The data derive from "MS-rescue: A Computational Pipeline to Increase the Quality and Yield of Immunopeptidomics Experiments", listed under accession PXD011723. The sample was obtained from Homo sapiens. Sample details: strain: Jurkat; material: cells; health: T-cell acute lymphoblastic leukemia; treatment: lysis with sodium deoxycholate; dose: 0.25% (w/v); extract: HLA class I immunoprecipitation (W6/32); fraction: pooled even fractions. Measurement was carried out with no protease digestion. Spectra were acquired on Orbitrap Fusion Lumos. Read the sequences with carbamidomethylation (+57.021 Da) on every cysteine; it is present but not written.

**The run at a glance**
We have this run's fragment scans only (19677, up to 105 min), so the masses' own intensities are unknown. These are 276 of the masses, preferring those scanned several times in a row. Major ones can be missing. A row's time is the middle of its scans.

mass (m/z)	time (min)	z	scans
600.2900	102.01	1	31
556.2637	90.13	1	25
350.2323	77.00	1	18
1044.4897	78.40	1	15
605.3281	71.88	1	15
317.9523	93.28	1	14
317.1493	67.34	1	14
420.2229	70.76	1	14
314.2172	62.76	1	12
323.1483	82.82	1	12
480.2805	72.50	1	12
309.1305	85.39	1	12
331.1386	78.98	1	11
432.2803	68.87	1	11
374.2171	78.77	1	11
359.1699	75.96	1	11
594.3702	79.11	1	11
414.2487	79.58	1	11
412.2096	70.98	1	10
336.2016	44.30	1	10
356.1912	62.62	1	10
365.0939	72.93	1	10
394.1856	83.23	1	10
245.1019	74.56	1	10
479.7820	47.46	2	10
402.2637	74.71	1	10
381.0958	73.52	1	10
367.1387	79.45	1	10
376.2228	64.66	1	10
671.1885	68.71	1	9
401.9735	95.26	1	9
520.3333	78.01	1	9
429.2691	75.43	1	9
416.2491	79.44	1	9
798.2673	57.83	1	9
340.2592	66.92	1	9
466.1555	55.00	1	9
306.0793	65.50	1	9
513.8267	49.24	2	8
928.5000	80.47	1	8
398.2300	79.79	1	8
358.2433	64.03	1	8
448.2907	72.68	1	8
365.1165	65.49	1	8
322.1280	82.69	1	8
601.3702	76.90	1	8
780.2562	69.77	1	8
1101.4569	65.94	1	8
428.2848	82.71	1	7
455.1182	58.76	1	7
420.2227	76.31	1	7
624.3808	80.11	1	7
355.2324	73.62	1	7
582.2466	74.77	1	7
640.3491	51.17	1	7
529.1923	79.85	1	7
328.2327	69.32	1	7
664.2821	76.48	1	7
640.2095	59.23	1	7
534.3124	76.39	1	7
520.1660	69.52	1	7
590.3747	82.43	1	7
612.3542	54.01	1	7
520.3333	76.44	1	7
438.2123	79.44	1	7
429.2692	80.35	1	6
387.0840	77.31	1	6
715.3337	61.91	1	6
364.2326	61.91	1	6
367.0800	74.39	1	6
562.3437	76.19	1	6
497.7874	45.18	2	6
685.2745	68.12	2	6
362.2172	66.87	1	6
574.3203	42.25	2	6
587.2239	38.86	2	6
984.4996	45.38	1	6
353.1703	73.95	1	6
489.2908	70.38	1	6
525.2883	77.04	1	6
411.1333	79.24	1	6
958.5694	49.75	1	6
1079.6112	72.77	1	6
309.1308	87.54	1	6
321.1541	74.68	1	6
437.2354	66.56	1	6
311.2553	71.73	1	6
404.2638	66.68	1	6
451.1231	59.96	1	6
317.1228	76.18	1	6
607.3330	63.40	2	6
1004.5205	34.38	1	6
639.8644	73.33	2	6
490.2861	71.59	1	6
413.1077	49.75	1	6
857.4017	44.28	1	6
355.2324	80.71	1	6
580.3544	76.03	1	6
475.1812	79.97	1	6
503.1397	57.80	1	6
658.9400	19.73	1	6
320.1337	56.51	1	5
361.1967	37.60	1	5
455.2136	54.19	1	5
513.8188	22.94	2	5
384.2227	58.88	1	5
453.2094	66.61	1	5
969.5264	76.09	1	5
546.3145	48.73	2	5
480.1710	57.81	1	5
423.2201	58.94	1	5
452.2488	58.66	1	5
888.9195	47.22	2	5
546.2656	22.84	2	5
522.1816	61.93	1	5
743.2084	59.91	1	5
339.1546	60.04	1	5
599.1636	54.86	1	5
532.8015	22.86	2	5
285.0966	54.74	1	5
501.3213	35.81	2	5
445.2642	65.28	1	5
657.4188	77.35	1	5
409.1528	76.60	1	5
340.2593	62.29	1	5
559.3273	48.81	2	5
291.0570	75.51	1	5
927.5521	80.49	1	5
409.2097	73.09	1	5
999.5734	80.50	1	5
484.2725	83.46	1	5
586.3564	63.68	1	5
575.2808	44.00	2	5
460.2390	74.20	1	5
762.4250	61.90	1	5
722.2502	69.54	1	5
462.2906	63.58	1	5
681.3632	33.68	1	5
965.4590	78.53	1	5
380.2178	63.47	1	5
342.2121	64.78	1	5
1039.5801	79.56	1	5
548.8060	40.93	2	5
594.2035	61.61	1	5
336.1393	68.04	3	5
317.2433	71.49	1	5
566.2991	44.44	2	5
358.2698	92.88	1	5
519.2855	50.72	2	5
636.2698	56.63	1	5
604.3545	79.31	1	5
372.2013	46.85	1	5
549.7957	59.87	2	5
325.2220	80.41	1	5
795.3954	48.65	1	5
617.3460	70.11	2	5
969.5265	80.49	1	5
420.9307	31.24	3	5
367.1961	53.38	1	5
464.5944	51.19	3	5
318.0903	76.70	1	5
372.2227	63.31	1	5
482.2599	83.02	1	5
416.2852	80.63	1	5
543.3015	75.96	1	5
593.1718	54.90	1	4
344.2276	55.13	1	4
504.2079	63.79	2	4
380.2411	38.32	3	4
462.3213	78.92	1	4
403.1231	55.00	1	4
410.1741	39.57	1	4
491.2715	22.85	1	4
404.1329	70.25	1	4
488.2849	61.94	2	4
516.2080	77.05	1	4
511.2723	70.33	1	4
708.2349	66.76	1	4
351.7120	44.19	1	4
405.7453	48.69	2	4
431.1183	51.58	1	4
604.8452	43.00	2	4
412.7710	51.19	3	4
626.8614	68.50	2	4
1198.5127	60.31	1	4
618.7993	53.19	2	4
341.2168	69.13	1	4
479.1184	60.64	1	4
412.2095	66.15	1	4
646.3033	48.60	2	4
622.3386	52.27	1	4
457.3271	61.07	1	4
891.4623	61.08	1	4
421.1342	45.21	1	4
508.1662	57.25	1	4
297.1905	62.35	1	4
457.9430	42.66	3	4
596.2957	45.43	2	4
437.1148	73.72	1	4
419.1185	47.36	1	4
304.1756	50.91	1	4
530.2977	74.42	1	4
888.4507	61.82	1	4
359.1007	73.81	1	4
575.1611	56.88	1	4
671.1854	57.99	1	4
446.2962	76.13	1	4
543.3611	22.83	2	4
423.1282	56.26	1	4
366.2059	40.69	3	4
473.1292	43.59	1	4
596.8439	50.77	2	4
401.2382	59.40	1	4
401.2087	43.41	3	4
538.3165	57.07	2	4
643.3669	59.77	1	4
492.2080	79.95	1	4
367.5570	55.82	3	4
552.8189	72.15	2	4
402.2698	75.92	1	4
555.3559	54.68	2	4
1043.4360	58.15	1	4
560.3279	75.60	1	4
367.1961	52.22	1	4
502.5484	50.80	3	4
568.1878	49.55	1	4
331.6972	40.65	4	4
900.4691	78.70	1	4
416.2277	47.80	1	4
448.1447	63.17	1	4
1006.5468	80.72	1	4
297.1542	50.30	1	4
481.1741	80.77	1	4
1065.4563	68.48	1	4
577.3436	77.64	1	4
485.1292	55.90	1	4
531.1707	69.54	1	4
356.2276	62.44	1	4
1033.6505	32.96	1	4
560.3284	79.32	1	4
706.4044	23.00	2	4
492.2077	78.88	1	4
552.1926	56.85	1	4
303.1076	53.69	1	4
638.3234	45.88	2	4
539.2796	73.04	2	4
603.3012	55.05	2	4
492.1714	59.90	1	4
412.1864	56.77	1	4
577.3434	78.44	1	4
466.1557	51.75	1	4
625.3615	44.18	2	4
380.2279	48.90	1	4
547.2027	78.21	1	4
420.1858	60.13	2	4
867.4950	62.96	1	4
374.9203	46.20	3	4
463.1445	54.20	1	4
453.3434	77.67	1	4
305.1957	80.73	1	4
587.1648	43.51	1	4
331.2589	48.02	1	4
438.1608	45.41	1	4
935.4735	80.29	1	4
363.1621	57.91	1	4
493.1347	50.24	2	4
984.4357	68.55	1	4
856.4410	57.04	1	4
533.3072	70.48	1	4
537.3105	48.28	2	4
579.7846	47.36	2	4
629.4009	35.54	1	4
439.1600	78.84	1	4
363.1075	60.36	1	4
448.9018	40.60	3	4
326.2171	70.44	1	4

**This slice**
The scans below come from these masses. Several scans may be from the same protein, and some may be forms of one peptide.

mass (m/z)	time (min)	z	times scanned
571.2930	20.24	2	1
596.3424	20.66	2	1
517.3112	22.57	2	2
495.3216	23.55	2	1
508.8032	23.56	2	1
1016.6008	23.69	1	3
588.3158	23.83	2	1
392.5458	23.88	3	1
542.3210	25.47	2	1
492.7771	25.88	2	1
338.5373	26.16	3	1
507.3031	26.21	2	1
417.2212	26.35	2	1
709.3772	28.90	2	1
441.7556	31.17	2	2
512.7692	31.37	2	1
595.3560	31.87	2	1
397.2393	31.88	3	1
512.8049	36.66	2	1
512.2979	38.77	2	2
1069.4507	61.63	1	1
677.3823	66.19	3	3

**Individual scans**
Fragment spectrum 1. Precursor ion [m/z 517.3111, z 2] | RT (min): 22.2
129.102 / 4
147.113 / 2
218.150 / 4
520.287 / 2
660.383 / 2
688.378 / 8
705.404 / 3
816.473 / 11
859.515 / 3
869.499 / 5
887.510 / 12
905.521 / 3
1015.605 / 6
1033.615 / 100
Proposed peptide: RVTYPAKAK
Match confidence: 0.99
Source protein: Dolichyl-diphosphooligosaccharide--protein glycosyltransferase subunit 2 (RPN2, P04844)
Peaks accounted for: 1033.615 -> precursor+, 887.510 -> b8+, 816.473 -> b7+, 688.378 -> b6+, 869.499 -> b8-H2O+, 129.102 -> y1-H2O+, 218.150 -> y2+, 859.515 -> a8+, 520.287 -> b4+, 147.113 -> y1+, 660.383 -> a6+

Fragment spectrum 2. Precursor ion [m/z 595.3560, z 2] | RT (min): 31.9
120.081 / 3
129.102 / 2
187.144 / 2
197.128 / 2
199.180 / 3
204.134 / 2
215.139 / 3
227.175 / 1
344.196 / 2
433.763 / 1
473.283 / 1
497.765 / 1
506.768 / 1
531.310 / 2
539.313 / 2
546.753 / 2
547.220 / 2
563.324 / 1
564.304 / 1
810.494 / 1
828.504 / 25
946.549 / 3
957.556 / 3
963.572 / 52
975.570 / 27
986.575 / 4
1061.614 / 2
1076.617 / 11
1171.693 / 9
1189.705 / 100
Proposed peptide: ITFPVRSGKGK
Match confidence: 0.90
Source protein: RNA helicase aquarius (AQR, O60306)
Peaks accounted for: 1189.705 -> precursor+, 975.570 -> y9+, 828.504 -> y8+, 1076.617 -> y10+, 986.575 -> b9+, 215.139 -> b2+, 120.081 -> imm(F), 957.556 -> y9-H2O+, 344.196 -> b3-H2O+, 197.128 -> b2-H2O+, 187.144 -> a2+, 204.134 -> y2+, 129.102 -> y1-H2O+, 810.494 -> y8-H2O+

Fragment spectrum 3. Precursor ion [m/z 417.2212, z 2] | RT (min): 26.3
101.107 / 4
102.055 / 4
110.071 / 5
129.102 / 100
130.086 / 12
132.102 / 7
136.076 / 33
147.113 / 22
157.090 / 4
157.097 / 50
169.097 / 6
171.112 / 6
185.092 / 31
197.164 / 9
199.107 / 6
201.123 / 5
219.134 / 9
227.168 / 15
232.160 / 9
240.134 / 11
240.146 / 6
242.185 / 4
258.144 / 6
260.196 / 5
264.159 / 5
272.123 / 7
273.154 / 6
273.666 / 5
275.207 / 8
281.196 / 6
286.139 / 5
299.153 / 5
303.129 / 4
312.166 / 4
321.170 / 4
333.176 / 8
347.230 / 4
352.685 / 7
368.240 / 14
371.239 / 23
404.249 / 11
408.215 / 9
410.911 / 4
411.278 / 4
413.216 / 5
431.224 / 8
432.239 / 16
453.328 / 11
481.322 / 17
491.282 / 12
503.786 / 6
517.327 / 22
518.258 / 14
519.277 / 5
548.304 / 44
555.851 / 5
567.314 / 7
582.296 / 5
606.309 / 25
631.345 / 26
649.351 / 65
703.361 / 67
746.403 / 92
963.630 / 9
Proposed peptide: SPTGSGKSL
Match confidence: 0.99
Source protein: Fanconi anemia group J protein (BRIP1, Q9BX63)
Peaks accounted for: 746.403 -> y8+, 649.351 -> y7+, 157.097 -> a2+, 548.304 -> y6+, 185.092 -> b2+, 631.345 -> y7-H2O+, 491.282 -> y5+, 404.249 -> y4+, 219.134 -> y2+, 408.215 -> precursor-H2O++, 132.102 -> y1+, 258.144 -> a3+, 273.154 -> int(SGK), 201.123 -> y2-H2O+, 299.153 -> b7-H2O++, 286.139 -> b3+, 347.230 -> y3+, 101.107 -> imm(K), 303.129 -> int(TGSG)

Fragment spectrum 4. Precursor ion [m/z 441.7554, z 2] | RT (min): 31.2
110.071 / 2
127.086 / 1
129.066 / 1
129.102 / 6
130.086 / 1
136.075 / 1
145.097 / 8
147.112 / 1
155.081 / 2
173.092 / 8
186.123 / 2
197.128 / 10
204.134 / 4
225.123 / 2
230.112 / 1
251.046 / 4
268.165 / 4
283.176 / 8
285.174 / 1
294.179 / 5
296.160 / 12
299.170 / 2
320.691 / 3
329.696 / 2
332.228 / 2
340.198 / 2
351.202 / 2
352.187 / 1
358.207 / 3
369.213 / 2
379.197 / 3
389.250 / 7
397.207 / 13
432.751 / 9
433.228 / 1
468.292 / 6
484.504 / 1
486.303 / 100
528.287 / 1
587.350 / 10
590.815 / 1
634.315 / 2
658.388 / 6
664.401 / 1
Proposed peptide: [Gln->pyro-Glu]-QIATPGKGK
Match confidence: 0.99
Source protein: WD repeat-containing protein 43 (WDR43, Q15061)
Peaks accounted for: 486.303 -> y5+, 397.207 -> b4+, 296.160 -> b3+, 587.350 -> y6+, 197.128 -> a2+, 432.751 -> precursor-H2O++, 145.097 -> int(AT-CO), 283.176 -> int(PGK), 173.092 -> int(AT), 389.250 -> y4+, 129.102 -> y1-H2O+, 658.388 -> y7+, 294.179 -> y6++, 204.134 -> y2+, 268.165 -> a3+, 379.197 -> b4-H2O+, 320.691 -> y7-H2O++, 369.213 -> a4+, 340.198 -> int(PGKG), 332.228 -> y3+, 225.123 -> b2+, 155.081 -> int(PG), 186.123 -> y2-H2O+, 329.696 -> y7++, 285.174 -> y6-H2O++, 130.086 -> y1-NH3+, 147.112 -> y1+, 127.086 -> int(PG-CO)

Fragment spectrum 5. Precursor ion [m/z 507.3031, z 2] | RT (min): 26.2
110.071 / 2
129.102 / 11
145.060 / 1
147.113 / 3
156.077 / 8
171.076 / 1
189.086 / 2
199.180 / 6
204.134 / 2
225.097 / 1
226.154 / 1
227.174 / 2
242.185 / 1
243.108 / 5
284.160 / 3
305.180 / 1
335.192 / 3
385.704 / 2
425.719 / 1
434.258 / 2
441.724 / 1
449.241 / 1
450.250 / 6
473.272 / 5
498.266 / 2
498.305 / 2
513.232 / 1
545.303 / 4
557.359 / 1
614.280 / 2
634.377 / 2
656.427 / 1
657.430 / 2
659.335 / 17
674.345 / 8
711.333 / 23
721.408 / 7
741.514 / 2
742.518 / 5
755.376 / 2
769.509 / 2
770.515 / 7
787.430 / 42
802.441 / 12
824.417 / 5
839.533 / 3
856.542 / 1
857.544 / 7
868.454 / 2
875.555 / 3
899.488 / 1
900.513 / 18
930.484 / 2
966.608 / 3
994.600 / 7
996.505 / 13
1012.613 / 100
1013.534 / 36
Proposed peptide: ILKGEPATGK
Match confidence: 0.99
Source protein: Vesicle-fusing ATPase (NSF, P46459)
Peaks accounted for: 787.430 -> y8+, 900.513 -> y9+, 659.335 -> y7+, 129.102 -> y1-H2O+, 199.180 -> a2+, 473.272 -> y5+, 147.113 -> y1+, 385.704 -> y8-NH3++, 204.134 -> y2+, 227.174 -> b2+, 305.180 -> y3+

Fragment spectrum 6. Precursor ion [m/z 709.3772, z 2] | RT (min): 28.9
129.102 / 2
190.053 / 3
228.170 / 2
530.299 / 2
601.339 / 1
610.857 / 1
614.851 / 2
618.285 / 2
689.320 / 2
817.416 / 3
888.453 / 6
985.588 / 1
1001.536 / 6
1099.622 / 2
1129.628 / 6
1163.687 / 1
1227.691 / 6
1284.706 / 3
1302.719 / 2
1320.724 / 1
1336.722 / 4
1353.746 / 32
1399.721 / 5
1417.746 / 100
Proposed peptide: [Acetyl]-M[Oxidation]VKLAKAGKNQGD
Match confidence: 0.99
Source protein: Nucleolin (NCL, P19338)
Peaks accounted for: 1417.746 -> precursor+, 888.453 -> y9+, 1227.691 -> b11+, 1129.628 -> y11+, 1001.536 -> y10+, 1284.706 -> b12+, 817.416 -> y8+, 190.053 -> b1+, 689.320 -> y7+, 618.285 -> y6+, 530.299 -> b4+, 1099.622 -> b10+, 614.851 -> y12++, 1163.687 -> b11-CH4SO+, 601.339 -> b5+, 985.588 -> b9+

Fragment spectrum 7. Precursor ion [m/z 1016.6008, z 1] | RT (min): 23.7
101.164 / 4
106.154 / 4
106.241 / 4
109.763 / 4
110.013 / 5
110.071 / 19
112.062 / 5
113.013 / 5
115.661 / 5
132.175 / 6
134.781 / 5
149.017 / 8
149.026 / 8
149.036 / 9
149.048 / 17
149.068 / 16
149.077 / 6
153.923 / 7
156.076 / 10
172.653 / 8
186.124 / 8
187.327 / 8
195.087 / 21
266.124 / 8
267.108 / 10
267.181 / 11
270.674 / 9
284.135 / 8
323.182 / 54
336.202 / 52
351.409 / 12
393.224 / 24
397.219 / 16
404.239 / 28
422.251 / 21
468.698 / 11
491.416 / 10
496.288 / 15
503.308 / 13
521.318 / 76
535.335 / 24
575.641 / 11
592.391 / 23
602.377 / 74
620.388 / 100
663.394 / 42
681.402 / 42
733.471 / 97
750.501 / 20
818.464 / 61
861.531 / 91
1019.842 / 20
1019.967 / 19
Proposed peptide: VVHGKVLQH
Match confidence: 0.99
Source protein: Mitochondrial carrier homolog 2 (MTCH2, Q9Y6C9)
Peaks accounted for: 620.388 -> b6+, 733.471 -> b7+, 861.531 -> b8+, 521.318 -> b5+, 602.377 -> b6-H2O+, 818.464 -> y7+, 323.182 -> int(HGK), 336.202 -> b3+, 681.402 -> y6+, 393.224 -> b4+, 592.391 -> a6+, 195.087 -> int(HG), 422.251 -> int(VHGK), 110.071 -> imm(H), 397.219 -> y3+, 496.288 -> y4+, 503.308 -> b5-H2O+, 156.076 -> y1+, 284.135 -> y2+, 266.124 -> y2-H2O+, 186.124 -> int(GK)

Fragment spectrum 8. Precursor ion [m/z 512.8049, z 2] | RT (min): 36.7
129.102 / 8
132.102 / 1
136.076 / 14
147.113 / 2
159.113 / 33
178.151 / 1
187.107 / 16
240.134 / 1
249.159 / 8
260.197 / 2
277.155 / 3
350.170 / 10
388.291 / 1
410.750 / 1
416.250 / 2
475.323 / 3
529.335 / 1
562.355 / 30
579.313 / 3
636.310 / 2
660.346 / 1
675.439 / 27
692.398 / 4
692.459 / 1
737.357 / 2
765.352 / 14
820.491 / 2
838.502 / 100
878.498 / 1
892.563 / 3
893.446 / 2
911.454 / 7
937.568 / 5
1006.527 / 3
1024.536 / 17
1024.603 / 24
Proposed peptide: SVYLSSKLK
Match confidence: 0.99
Source protein: PR domain zinc finger protein 2 (PRDM2, Q13029)
Peaks accounted for: 838.502 -> y7+, 159.113 -> a2+, 562.355 -> y5+, 675.439 -> y6+, 1024.603 -> precursor+, 187.107 -> b2+, 136.076 -> imm(Y), 350.170 -> b3+, 129.102 -> y1-H2O+, 249.159 -> int(YL-CO), 937.568 -> y8+, 475.323 -> y4+, 277.155 -> int(YL), 260.197 -> y2+, 147.113 -> y1+, 416.250 -> int(LSSK), 820.491 -> y7-H2O+, 410.750 -> y7-H2O++, 878.498 -> b8+, 388.291 -> y3+

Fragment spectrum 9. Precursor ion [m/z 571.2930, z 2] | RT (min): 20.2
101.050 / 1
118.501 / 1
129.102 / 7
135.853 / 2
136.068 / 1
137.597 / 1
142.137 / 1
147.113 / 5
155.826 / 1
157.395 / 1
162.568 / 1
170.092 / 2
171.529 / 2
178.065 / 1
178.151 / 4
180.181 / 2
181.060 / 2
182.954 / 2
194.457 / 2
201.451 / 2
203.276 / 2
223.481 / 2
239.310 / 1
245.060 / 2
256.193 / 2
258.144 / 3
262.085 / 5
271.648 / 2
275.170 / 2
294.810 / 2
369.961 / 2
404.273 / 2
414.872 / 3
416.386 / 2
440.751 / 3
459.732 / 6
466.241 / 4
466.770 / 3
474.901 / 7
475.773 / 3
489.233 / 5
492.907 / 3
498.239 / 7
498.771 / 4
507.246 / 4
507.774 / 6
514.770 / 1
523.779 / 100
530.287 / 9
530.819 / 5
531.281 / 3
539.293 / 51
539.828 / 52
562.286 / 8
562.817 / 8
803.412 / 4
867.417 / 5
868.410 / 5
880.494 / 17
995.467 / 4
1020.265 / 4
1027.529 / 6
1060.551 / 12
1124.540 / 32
Proposed peptide: NM[Oxidation]YTRGKQK
Match confidence: 0.98
Source protein: ATPase family AAA domain-containing protein 2 (ATAD2, Q6PL18)
Peaks accounted for: 539.293 -> precursor-CH4SO++, 880.494 -> y7+, 562.286 -> precursor-H2O++, 498.239 -> b8++, 129.102 -> y1-H2O+, 1027.529 -> y8+, 262.085 -> b2+, 489.233 -> b8-H2O++, 147.113 -> y1+, 867.417 -> b7+, 803.412 -> b7-CH4SO+, 995.467 -> b8+, 440.751 -> y7++, 258.144 -> y2-NH3+, 275.170 -> y2+, 245.060 -> b2-NH3+

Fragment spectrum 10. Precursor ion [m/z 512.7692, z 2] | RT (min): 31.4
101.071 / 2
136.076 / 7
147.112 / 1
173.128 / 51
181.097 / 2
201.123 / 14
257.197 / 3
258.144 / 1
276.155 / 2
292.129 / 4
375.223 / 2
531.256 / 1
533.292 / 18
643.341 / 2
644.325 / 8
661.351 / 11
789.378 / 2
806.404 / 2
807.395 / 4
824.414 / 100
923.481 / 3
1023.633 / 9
Proposed peptide: TVYQGTVEK
Match confidence: 0.99
Source protein: Protein SIX6OS1 (SIX6OS1, Q8N1H7)
Peaks accounted for: 824.414 -> y7+, 173.128 -> a2+, 533.292 -> y5+, 201.123 -> b2+, 661.351 -> y6+, 644.325 -> y6-NH3+, 136.076 -> imm(Y), 292.129 -> int(YQ), 923.481 -> y8+, 806.404 -> y7-H2O+, 375.223 -> y3+, 276.155 -> y2+, 643.341 -> y6-H2O+, 101.071 -> imm(Q), 531.256 -> b5-H2O+, 258.144 -> y2-H2O+, 147.112 -> y1+

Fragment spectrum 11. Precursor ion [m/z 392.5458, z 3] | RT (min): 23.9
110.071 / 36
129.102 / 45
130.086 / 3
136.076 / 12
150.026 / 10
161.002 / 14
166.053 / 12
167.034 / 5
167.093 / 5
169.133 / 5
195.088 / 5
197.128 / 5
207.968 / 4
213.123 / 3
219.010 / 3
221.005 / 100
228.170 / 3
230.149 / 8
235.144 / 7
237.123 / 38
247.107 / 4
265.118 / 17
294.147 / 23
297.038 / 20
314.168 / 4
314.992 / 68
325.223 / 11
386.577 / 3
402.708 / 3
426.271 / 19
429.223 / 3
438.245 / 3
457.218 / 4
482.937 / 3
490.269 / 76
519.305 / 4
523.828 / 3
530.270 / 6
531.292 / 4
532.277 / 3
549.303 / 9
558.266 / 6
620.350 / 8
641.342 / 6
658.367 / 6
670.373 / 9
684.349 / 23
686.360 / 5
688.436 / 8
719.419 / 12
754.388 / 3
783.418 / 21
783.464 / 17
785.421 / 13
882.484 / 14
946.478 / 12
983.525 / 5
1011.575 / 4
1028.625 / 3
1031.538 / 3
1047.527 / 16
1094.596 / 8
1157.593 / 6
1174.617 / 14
Proposed peptide: KTYVGHPVKM[Oxidation]
Match confidence: 0.99
Source protein: Protocadherin Fat 1 (FAT1, Q14517)
Peaks accounted for: 490.269 -> y4+, 237.123 -> y4-NH3++, 110.071 -> imm(H), 294.147 -> y2+, 684.349 -> y6+, 783.418 -> b7+, 426.271 -> y4-CH4SO+, 1047.527 -> y9+, 882.484 -> b8+, 719.419 -> y7-CH4SO+, 946.478 -> y8+, 166.053 -> y1+, 136.076 -> imm(Y), 325.223 -> int(PVK), 549.303 -> b5+, 230.149 -> b2+, 620.350 -> y6-CH4SO+, 658.367 -> a6+, 686.360 -> b6+, 983.525 -> y9-CH4SO+, 531.292 -> b5-H2O+, 457.218 -> int(YVGH), 314.168 -> y5++, 532.277 -> b5-NH3+, 213.123 -> b2-NH3+

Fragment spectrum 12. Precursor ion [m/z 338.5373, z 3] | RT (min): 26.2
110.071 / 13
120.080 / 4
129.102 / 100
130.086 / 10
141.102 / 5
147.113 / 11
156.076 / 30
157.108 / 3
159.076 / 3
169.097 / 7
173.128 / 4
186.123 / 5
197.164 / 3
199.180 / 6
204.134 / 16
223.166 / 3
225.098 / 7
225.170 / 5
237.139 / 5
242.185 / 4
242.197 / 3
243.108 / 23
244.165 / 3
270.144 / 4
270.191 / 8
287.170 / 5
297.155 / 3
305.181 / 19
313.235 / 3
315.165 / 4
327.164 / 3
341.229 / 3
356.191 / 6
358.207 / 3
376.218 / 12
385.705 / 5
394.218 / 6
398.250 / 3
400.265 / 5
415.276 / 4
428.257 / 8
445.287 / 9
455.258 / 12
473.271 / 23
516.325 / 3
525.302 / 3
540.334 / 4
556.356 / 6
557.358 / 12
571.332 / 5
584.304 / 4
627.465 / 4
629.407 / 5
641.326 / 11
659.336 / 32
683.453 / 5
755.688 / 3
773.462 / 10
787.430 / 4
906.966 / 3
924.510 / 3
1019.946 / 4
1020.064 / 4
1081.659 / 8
Same neutral mass as scan 5, at another charge and at about the same time. The peaks in common include scan 5's y1+, y2+, y3+, y5+, y7+ and y8+.
Proposed peptide: ILKGEPATGK
Match confidence: 0.99
Source protein: Vesicle-fusing ATPase (NSF, P46459)
Peaks accounted for: 129.102 -> y1-H2O+, 659.336 -> y7+, 473.271 -> y5+, 305.181 -> y3+, 204.134 -> y2+, 455.258 -> y5-H2O+, 376.218 -> y4+, 147.113 -> y1+, 641.326 -> y7-H2O+, 130.086 -> y1-NH3+, 394.218 -> y8++, 199.180 -> a2+, 237.139 -> y5++, 186.123 -> y2-H2O+, 287.170 -> y3-H2O+, 385.705 -> y8-NH3++, 270.144 -> int(PAT), 584.304 -> y6-H2O+, 315.165 -> int(KGE), 787.430 -> y8+, 297.155 -> int(KGE-H2O), 327.164 -> int(PATG), 358.207 -> y4-H2O+

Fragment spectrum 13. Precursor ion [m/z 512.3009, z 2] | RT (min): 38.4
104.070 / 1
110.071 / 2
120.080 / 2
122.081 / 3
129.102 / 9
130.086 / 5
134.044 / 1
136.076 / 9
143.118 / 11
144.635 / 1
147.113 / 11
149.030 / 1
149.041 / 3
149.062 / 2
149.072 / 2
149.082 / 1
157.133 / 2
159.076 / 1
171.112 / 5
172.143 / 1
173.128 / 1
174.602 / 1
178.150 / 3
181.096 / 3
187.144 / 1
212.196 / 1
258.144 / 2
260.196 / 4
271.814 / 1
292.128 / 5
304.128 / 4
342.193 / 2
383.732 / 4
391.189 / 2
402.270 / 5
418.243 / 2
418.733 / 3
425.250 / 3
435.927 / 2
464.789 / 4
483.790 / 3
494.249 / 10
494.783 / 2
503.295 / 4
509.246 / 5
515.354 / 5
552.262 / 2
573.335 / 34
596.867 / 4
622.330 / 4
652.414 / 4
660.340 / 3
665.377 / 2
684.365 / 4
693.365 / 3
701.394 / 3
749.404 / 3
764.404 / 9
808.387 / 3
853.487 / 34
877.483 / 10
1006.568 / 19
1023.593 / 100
Proposed peptide: GLSNHIAALK
Match confidence: 0.99
Source protein: ATPase family AAA domain-containing protein 2 (ATAD2, Q6PL18)
Peaks accounted for: 1023.593 -> precursor+, 853.487 -> y8+, 143.118 -> a2+, 147.113 -> y1+, 877.483 -> b9+, 764.404 -> b8+, 129.102 -> y1-H2O+, 402.270 -> y4+, 509.246 -> b5+, 515.354 -> y5+, 130.086 -> y1-NH3+, 171.112 -> b2+, 260.196 -> y2+, 622.330 -> b6+, 383.732 -> y7++, 652.414 -> y6+, 503.295 -> precursor-H2O++, 693.365 -> b7+, 418.733 -> y8-NH3++, 483.790 -> y9++, 418.243 -> y8-H2O++, 258.144 -> b3+, 110.071 -> imm(H)

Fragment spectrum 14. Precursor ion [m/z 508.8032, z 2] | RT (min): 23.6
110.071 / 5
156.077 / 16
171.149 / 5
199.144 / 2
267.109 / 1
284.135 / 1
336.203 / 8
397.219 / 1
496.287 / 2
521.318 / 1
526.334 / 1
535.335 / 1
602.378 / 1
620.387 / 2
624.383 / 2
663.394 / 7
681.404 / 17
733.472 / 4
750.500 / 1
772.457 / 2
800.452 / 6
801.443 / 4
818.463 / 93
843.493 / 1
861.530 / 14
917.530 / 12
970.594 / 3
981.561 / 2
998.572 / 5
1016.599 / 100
The same neutral mass as scan 7, at another charge and at about the same time. The peaks in common include that scan's b7+, b8+, y1+, y2+, y3+, y4+, y6+ and y7+.
Proposed peptide: VVHGKVLQH
Match confidence: 0.99
Source protein: Mitochondrial carrier homolog 2 (MTCH2, Q9Y6C9)
Peaks accounted for: 1016.599 -> precursor+, 818.463 -> y7+, 681.404 -> y6+, 156.077 -> y1+, 861.530 -> b8+, 917.530 -> y8+, 336.203 -> b3+, 110.071 -> imm(H), 171.149 -> a2+, 733.472 -> b7+, 801.443 -> y7-NH3+, 620.387 -> b6+, 624.383 -> y5+, 199.144 -> b2+, 496.287 -> y4+, 267.109 -> y2-NH3+, 602.378 -> b6-H2O+, 397.219 -> y3+, 521.318 -> b5+, 284.135 -> y2+

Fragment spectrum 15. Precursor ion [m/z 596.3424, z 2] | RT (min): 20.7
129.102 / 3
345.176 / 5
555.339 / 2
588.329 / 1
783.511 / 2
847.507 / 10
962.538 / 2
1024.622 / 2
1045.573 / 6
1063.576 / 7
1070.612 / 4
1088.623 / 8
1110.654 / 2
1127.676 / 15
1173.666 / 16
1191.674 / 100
Proposed peptide: KTDPKM[Oxidation]LSKK
Match confidence: 0.90
Source protein: Origin recognition complex subunit 3 (ORC3, Q9UBD5)
Peaks accounted for: 1191.674 -> precursor+, 847.507 -> y7+, 1063.576 -> y9+, 1045.573 -> b9+, 345.176 -> b3+, 129.102 -> y1-H2O+, 962.538 -> y8+, 783.511 -> y7-CH4SO+

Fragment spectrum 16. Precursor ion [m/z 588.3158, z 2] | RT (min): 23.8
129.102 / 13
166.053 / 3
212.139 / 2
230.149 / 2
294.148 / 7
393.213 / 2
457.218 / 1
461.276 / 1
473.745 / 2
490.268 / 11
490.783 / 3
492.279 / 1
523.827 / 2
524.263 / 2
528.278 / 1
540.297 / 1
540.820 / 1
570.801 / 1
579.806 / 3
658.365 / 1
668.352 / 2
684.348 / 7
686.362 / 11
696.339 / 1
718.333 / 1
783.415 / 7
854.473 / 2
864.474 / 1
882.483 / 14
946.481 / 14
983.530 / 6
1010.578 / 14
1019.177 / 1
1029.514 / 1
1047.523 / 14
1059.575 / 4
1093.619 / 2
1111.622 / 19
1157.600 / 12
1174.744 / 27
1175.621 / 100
The same neutral mass as scan 11, in a different charge state and at about the same time. Shared peaks include scan 11's b7+, b8+, y1+, y2+, y4+, y6+, y8+ and y9+.
Proposed peptide: KTYVGHPVKM[Oxidation]
Match confidence: 0.99
Source protein: Protocadherin Fat 1 (FAT1, Q14517)
Peaks accounted for: 1175.621 -> precursor+, 946.481 -> y8+, 1047.523 -> y9+, 1010.578 -> b9+, 882.483 -> b8+, 490.268 -> y4+, 686.362 -> b6+, 783.415 -> b7+, 684.348 -> y6+, 294.148 -> y2+, 983.530 -> y9-CH4SO+, 166.053 -> y1+, 579.806 -> precursor-NH3++, 473.745 -> y8++, 230.149 -> b2+, 212.139 -> b2-H2O+, 668.352 -> b6-H2O+, 393.213 -> b3+, 524.263 -> y9++, 492.279 -> b4+, 1029.514 -> y9-H2O+, 864.474 -> b8-H2O+, 457.218 -> int(YVGH), 658.365 -> a6+

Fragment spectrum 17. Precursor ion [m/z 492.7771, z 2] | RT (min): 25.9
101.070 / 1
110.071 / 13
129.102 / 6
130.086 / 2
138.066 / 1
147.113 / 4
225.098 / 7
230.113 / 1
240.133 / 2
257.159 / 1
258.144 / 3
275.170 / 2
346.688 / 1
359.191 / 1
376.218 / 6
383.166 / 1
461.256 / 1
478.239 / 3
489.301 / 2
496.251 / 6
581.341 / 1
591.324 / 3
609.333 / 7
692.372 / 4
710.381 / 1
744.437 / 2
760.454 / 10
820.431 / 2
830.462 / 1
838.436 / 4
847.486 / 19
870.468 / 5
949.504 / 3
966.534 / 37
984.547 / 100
Proposed peptide: HSGTIITQK
Match confidence: 0.99
Source protein: Protocadherin Fat 1 (FAT1, Q14517)
Peaks accounted for: 984.547 -> precursor+, 847.486 -> y8+, 110.071 -> imm(H), 760.454 -> y7+, 225.098 -> b2+, 609.333 -> b6+, 376.218 -> y3+, 496.251 -> b5+, 129.102 -> y1-H2O+, 692.372 -> b7-H2O+, 147.113 -> y1+, 838.436 -> b8+, 258.144 -> y2-NH3+, 478.239 -> b5-H2O+, 591.324 -> b6-H2O+, 130.086 -> y1-NH3+, 820.431 -> b8-H2O+, 489.301 -> y4+, 275.170 -> y2+, 359.191 -> y3-NH3+, 346.688 -> b7-H2O++, 830.462 -> y8-NH3+, 101.070 -> imm(Q), 383.166 -> b4+, 257.159 -> y2-H2O+, 710.381 -> b7+, 581.341 -> a6+

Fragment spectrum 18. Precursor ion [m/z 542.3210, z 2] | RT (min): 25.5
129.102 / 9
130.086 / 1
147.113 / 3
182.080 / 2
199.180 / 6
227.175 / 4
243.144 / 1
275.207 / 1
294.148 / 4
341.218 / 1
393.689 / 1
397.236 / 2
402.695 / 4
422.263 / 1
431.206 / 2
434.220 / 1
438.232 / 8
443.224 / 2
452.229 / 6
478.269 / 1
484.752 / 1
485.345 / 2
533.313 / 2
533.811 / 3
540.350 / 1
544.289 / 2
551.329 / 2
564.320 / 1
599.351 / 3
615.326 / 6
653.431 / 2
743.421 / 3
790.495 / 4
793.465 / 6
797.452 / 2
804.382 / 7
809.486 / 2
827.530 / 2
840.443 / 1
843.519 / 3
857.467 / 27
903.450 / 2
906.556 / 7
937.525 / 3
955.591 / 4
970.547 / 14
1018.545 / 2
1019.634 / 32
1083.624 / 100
Proposed peptide: ILNKAIHM[Oxidation]K
Match confidence: 0.99
Source protein: Serine/threonine-protein kinase ATR (ATR, Q13535)
Peaks accounted for: 857.467 -> y7+, 970.547 -> y8+, 129.102 -> y1-H2O+, 793.465 -> y7-CH4SO+, 199.180 -> a2+, 615.326 -> y5+, 227.175 -> b2+, 790.495 -> b7+, 294.148 -> y2+, 937.525 -> b8+, 533.811 -> precursor-NH3++, 743.421 -> y6+, 147.113 -> y1+, 431.206 -> y3+, 533.313 -> precursor-H2O++, 551.329 -> y5-CH4SO+, 653.431 -> b6+, 544.289 -> y4+, 341.218 -> b3+, 540.350 -> b5+, 840.443 -> y7-NH3+, 130.086 -> y1-NH3+

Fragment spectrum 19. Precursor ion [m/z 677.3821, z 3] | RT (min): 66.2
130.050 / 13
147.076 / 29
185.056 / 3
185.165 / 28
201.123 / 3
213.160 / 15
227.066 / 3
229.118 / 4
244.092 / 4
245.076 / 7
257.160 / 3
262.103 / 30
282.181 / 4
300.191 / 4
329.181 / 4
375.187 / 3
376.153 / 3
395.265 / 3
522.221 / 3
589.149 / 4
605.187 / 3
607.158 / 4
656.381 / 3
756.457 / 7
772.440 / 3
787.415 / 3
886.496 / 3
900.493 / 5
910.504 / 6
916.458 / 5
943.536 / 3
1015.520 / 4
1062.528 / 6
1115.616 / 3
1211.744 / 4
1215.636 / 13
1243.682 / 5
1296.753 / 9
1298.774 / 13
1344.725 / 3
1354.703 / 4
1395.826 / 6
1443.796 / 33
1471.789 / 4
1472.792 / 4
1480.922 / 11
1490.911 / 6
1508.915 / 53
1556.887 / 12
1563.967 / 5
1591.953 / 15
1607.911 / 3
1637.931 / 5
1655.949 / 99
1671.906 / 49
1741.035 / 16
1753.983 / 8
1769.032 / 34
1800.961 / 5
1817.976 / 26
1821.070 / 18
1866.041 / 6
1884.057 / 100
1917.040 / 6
Proposed peptide: not identified

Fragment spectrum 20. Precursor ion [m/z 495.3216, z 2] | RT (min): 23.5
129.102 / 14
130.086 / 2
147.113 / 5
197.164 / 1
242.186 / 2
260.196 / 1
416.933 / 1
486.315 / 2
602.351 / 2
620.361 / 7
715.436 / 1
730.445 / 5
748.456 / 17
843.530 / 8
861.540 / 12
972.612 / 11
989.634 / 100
Proposed peptide: KLKTSTAIK
Match confidence: 0.99
Source protein: 5-azacytidine-induced protein 2 (AZI2, Q9H6S1)
Peaks accounted for: 989.634 -> precursor+, 748.456 -> y7+, 129.102 -> y1-H2O+, 861.540 -> y8+, 843.530 -> b8+, 620.361 -> y6+, 730.445 -> b7+, 147.113 -> y1+, 602.351 -> y6-H2O+, 130.086 -> y1-NH3+, 242.186 -> b2+, 486.315 -> precursor-H2O++, 260.196 -> y2+

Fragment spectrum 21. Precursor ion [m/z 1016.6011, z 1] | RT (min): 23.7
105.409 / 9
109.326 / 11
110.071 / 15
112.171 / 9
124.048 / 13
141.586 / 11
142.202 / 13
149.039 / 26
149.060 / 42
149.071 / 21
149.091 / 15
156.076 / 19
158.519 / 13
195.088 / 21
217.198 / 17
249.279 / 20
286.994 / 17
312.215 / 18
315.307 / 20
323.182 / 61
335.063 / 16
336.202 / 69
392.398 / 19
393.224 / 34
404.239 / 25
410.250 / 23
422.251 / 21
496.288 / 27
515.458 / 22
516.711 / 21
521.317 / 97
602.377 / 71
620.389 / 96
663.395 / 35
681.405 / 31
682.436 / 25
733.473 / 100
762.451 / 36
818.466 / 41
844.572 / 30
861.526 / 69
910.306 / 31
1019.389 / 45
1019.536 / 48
Same precursor as scan 7 and at about the same time. Recurring here: that scan's b5+, b6+, b7+, b8+, y1+, y4+, y6+ and y7+.
Proposed peptide: VVHGKVLQH
Match confidence: 0.99
Source protein: Mitochondrial carrier homolog 2 (MTCH2, Q9Y6C9)
Peaks accounted for: 733.473 -> b7+, 521.317 -> b5+, 620.389 -> b6+, 602.377 -> b6-H2O+, 336.202 -> b3+, 861.526 -> b8+, 323.182 -> int(HGK), 818.466 -> y7+, 393.224 -> b4+, 681.405 -> y6+, 496.288 -> y4+, 422.251 -> int(VHGK), 195.088 -> int(HG), 156.076 -> y1+, 110.071 -> imm(H)

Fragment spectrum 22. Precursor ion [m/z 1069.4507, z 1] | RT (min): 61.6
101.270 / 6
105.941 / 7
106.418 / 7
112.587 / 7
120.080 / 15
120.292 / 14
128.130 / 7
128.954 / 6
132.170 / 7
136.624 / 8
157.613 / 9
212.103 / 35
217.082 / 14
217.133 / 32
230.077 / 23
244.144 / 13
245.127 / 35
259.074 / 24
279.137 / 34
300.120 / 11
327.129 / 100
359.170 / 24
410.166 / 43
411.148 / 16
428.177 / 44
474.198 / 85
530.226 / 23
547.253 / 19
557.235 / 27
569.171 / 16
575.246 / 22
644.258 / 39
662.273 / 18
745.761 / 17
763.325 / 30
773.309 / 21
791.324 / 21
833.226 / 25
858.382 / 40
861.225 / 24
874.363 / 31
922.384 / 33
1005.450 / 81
Proposed peptide: FPNDTSEM[Oxidation]L
Match confidence: 0.99
Source protein: Unconventional myosin-VIIb (MYO7B, Q6PIF6)
Peaks accounted for: 327.129 -> int(PND), 474.198 -> b4+, 1005.450 -> precursor-CH4SO+, 428.177 -> int(PNDT), 858.382 -> y8-CH4SO+, 644.258 -> b6-H2O+, 245.127 -> b2+, 279.137 -> y2+, 922.384 -> y8+, 217.133 -> a2+, 763.325 -> a7+, 557.235 -> b5-H2O+, 359.170 -> b3+, 575.246 -> b5+, 773.309 -> b7-H2O+, 791.324 -> b7+, 547.253 -> a5+, 662.273 -> b6+, 120.080 -> imm(F)

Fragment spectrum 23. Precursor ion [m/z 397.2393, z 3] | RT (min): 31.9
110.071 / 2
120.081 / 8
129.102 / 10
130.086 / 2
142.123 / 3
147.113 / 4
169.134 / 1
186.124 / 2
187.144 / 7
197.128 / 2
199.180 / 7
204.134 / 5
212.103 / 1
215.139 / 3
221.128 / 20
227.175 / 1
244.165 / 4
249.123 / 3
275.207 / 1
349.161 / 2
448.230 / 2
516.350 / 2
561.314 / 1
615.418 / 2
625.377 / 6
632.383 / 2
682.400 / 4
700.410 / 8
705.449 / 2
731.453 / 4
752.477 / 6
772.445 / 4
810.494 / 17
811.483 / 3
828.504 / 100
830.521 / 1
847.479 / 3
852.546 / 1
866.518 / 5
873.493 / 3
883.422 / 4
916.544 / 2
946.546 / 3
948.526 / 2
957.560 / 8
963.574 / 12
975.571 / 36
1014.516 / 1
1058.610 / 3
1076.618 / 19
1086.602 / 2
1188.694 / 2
The same neutral mass as scan 2, in a different charge state and at about the same time. Recurring here: that scan's b2+, y2+, y8+, y9+ and y10+.
Proposed peptide: ITFPVRSGKGK
Match confidence: 0.99
Source protein: RNA helicase aquarius (AQR, O60306)
Peaks accounted for: 828.504 -> y8+, 975.571 -> y9+, 221.128 -> int(TF-CO), 1076.618 -> y10+, 810.494 -> y8-H2O+, 129.102 -> y1-H2O+, 957.560 -> y9-H2O+, 120.081 -> imm(F), 187.144 -> a2+, 625.377 -> int(PVRSGK), 204.134 -> y2+, 147.113 -> y1+, 731.453 -> y7+, 1058.610 -> y10-H2O+, 215.139 -> b2+, 811.483 -> y8-NH3+, 249.123 -> int(TF), 130.086 -> y1-NH3+, 632.383 -> y6+, 186.124 -> y2-H2O+, 197.128 -> b2-H2O+

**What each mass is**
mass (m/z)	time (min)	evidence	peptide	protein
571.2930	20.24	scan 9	NM[Oxidation]YTRGKQK	ATAD2
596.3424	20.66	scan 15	KTDPKM[Oxidation]LSKK	ORC3
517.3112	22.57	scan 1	RVTYPAKAK	RPN2
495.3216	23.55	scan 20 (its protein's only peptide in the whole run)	KLKTSTAIK	AZI2 (rests on one peptide)
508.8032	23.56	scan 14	VVHGKVLQH	MTCH2
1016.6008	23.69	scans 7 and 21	VVHGKVLQH	MTCH2
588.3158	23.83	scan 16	KTYVGHPVKM[Oxidation]	FAT1
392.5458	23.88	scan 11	KTYVGHPVKM[Oxidation]	FAT1
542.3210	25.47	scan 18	ILNKAIHM[Oxidation]K	ATR
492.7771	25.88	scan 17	HSGTIITQK	FAT1
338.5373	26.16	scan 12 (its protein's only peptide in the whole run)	ILKGEPATGK	NSF (rests on one peptide)
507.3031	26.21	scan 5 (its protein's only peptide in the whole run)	ILKGEPATGK	NSF (rests on one peptide)
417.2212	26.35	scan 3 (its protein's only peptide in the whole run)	SPTGSGKSL	BRIP1 (rests on one peptide)
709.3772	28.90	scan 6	[Acetyl]-M[Oxidation]VKLAKAGKNQGD	NCL
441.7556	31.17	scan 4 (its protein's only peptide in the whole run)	[Gln->pyro-Glu]-QIATPGKGK	WDR43 (rests on one peptide)
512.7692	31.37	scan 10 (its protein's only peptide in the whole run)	TVYQGTVEK	SIX6OS1 (rests on one peptide)
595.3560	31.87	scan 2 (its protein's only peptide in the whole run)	ITFPVRSGKGK	AQR (rests on one peptide)
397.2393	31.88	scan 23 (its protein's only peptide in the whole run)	ITFPVRSGKGK	AQR (rests on one peptide)
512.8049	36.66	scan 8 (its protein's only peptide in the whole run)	SVYLSSKLK	PRDM2 (rests on one peptide)
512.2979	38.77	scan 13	GLSNHIAALK	ATAD2
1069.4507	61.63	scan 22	FPNDTSEM[Oxidation]L	MYO7B
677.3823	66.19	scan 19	no label	-

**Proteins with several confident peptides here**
- Scans 9 and 13: 2 peptides of ATPase family AAA domain-containing protein 2 (ATAD2, Q6PL18). These scans cover residues 217-225 and 430-439 of its 1390 residues.
- Scans 11, 16 and 17: 2 peptides of Protocadherin Fat 1 (FAT1, Q14517). These scans cover residues 50-59 and 1715-1723 of its 4588 residues.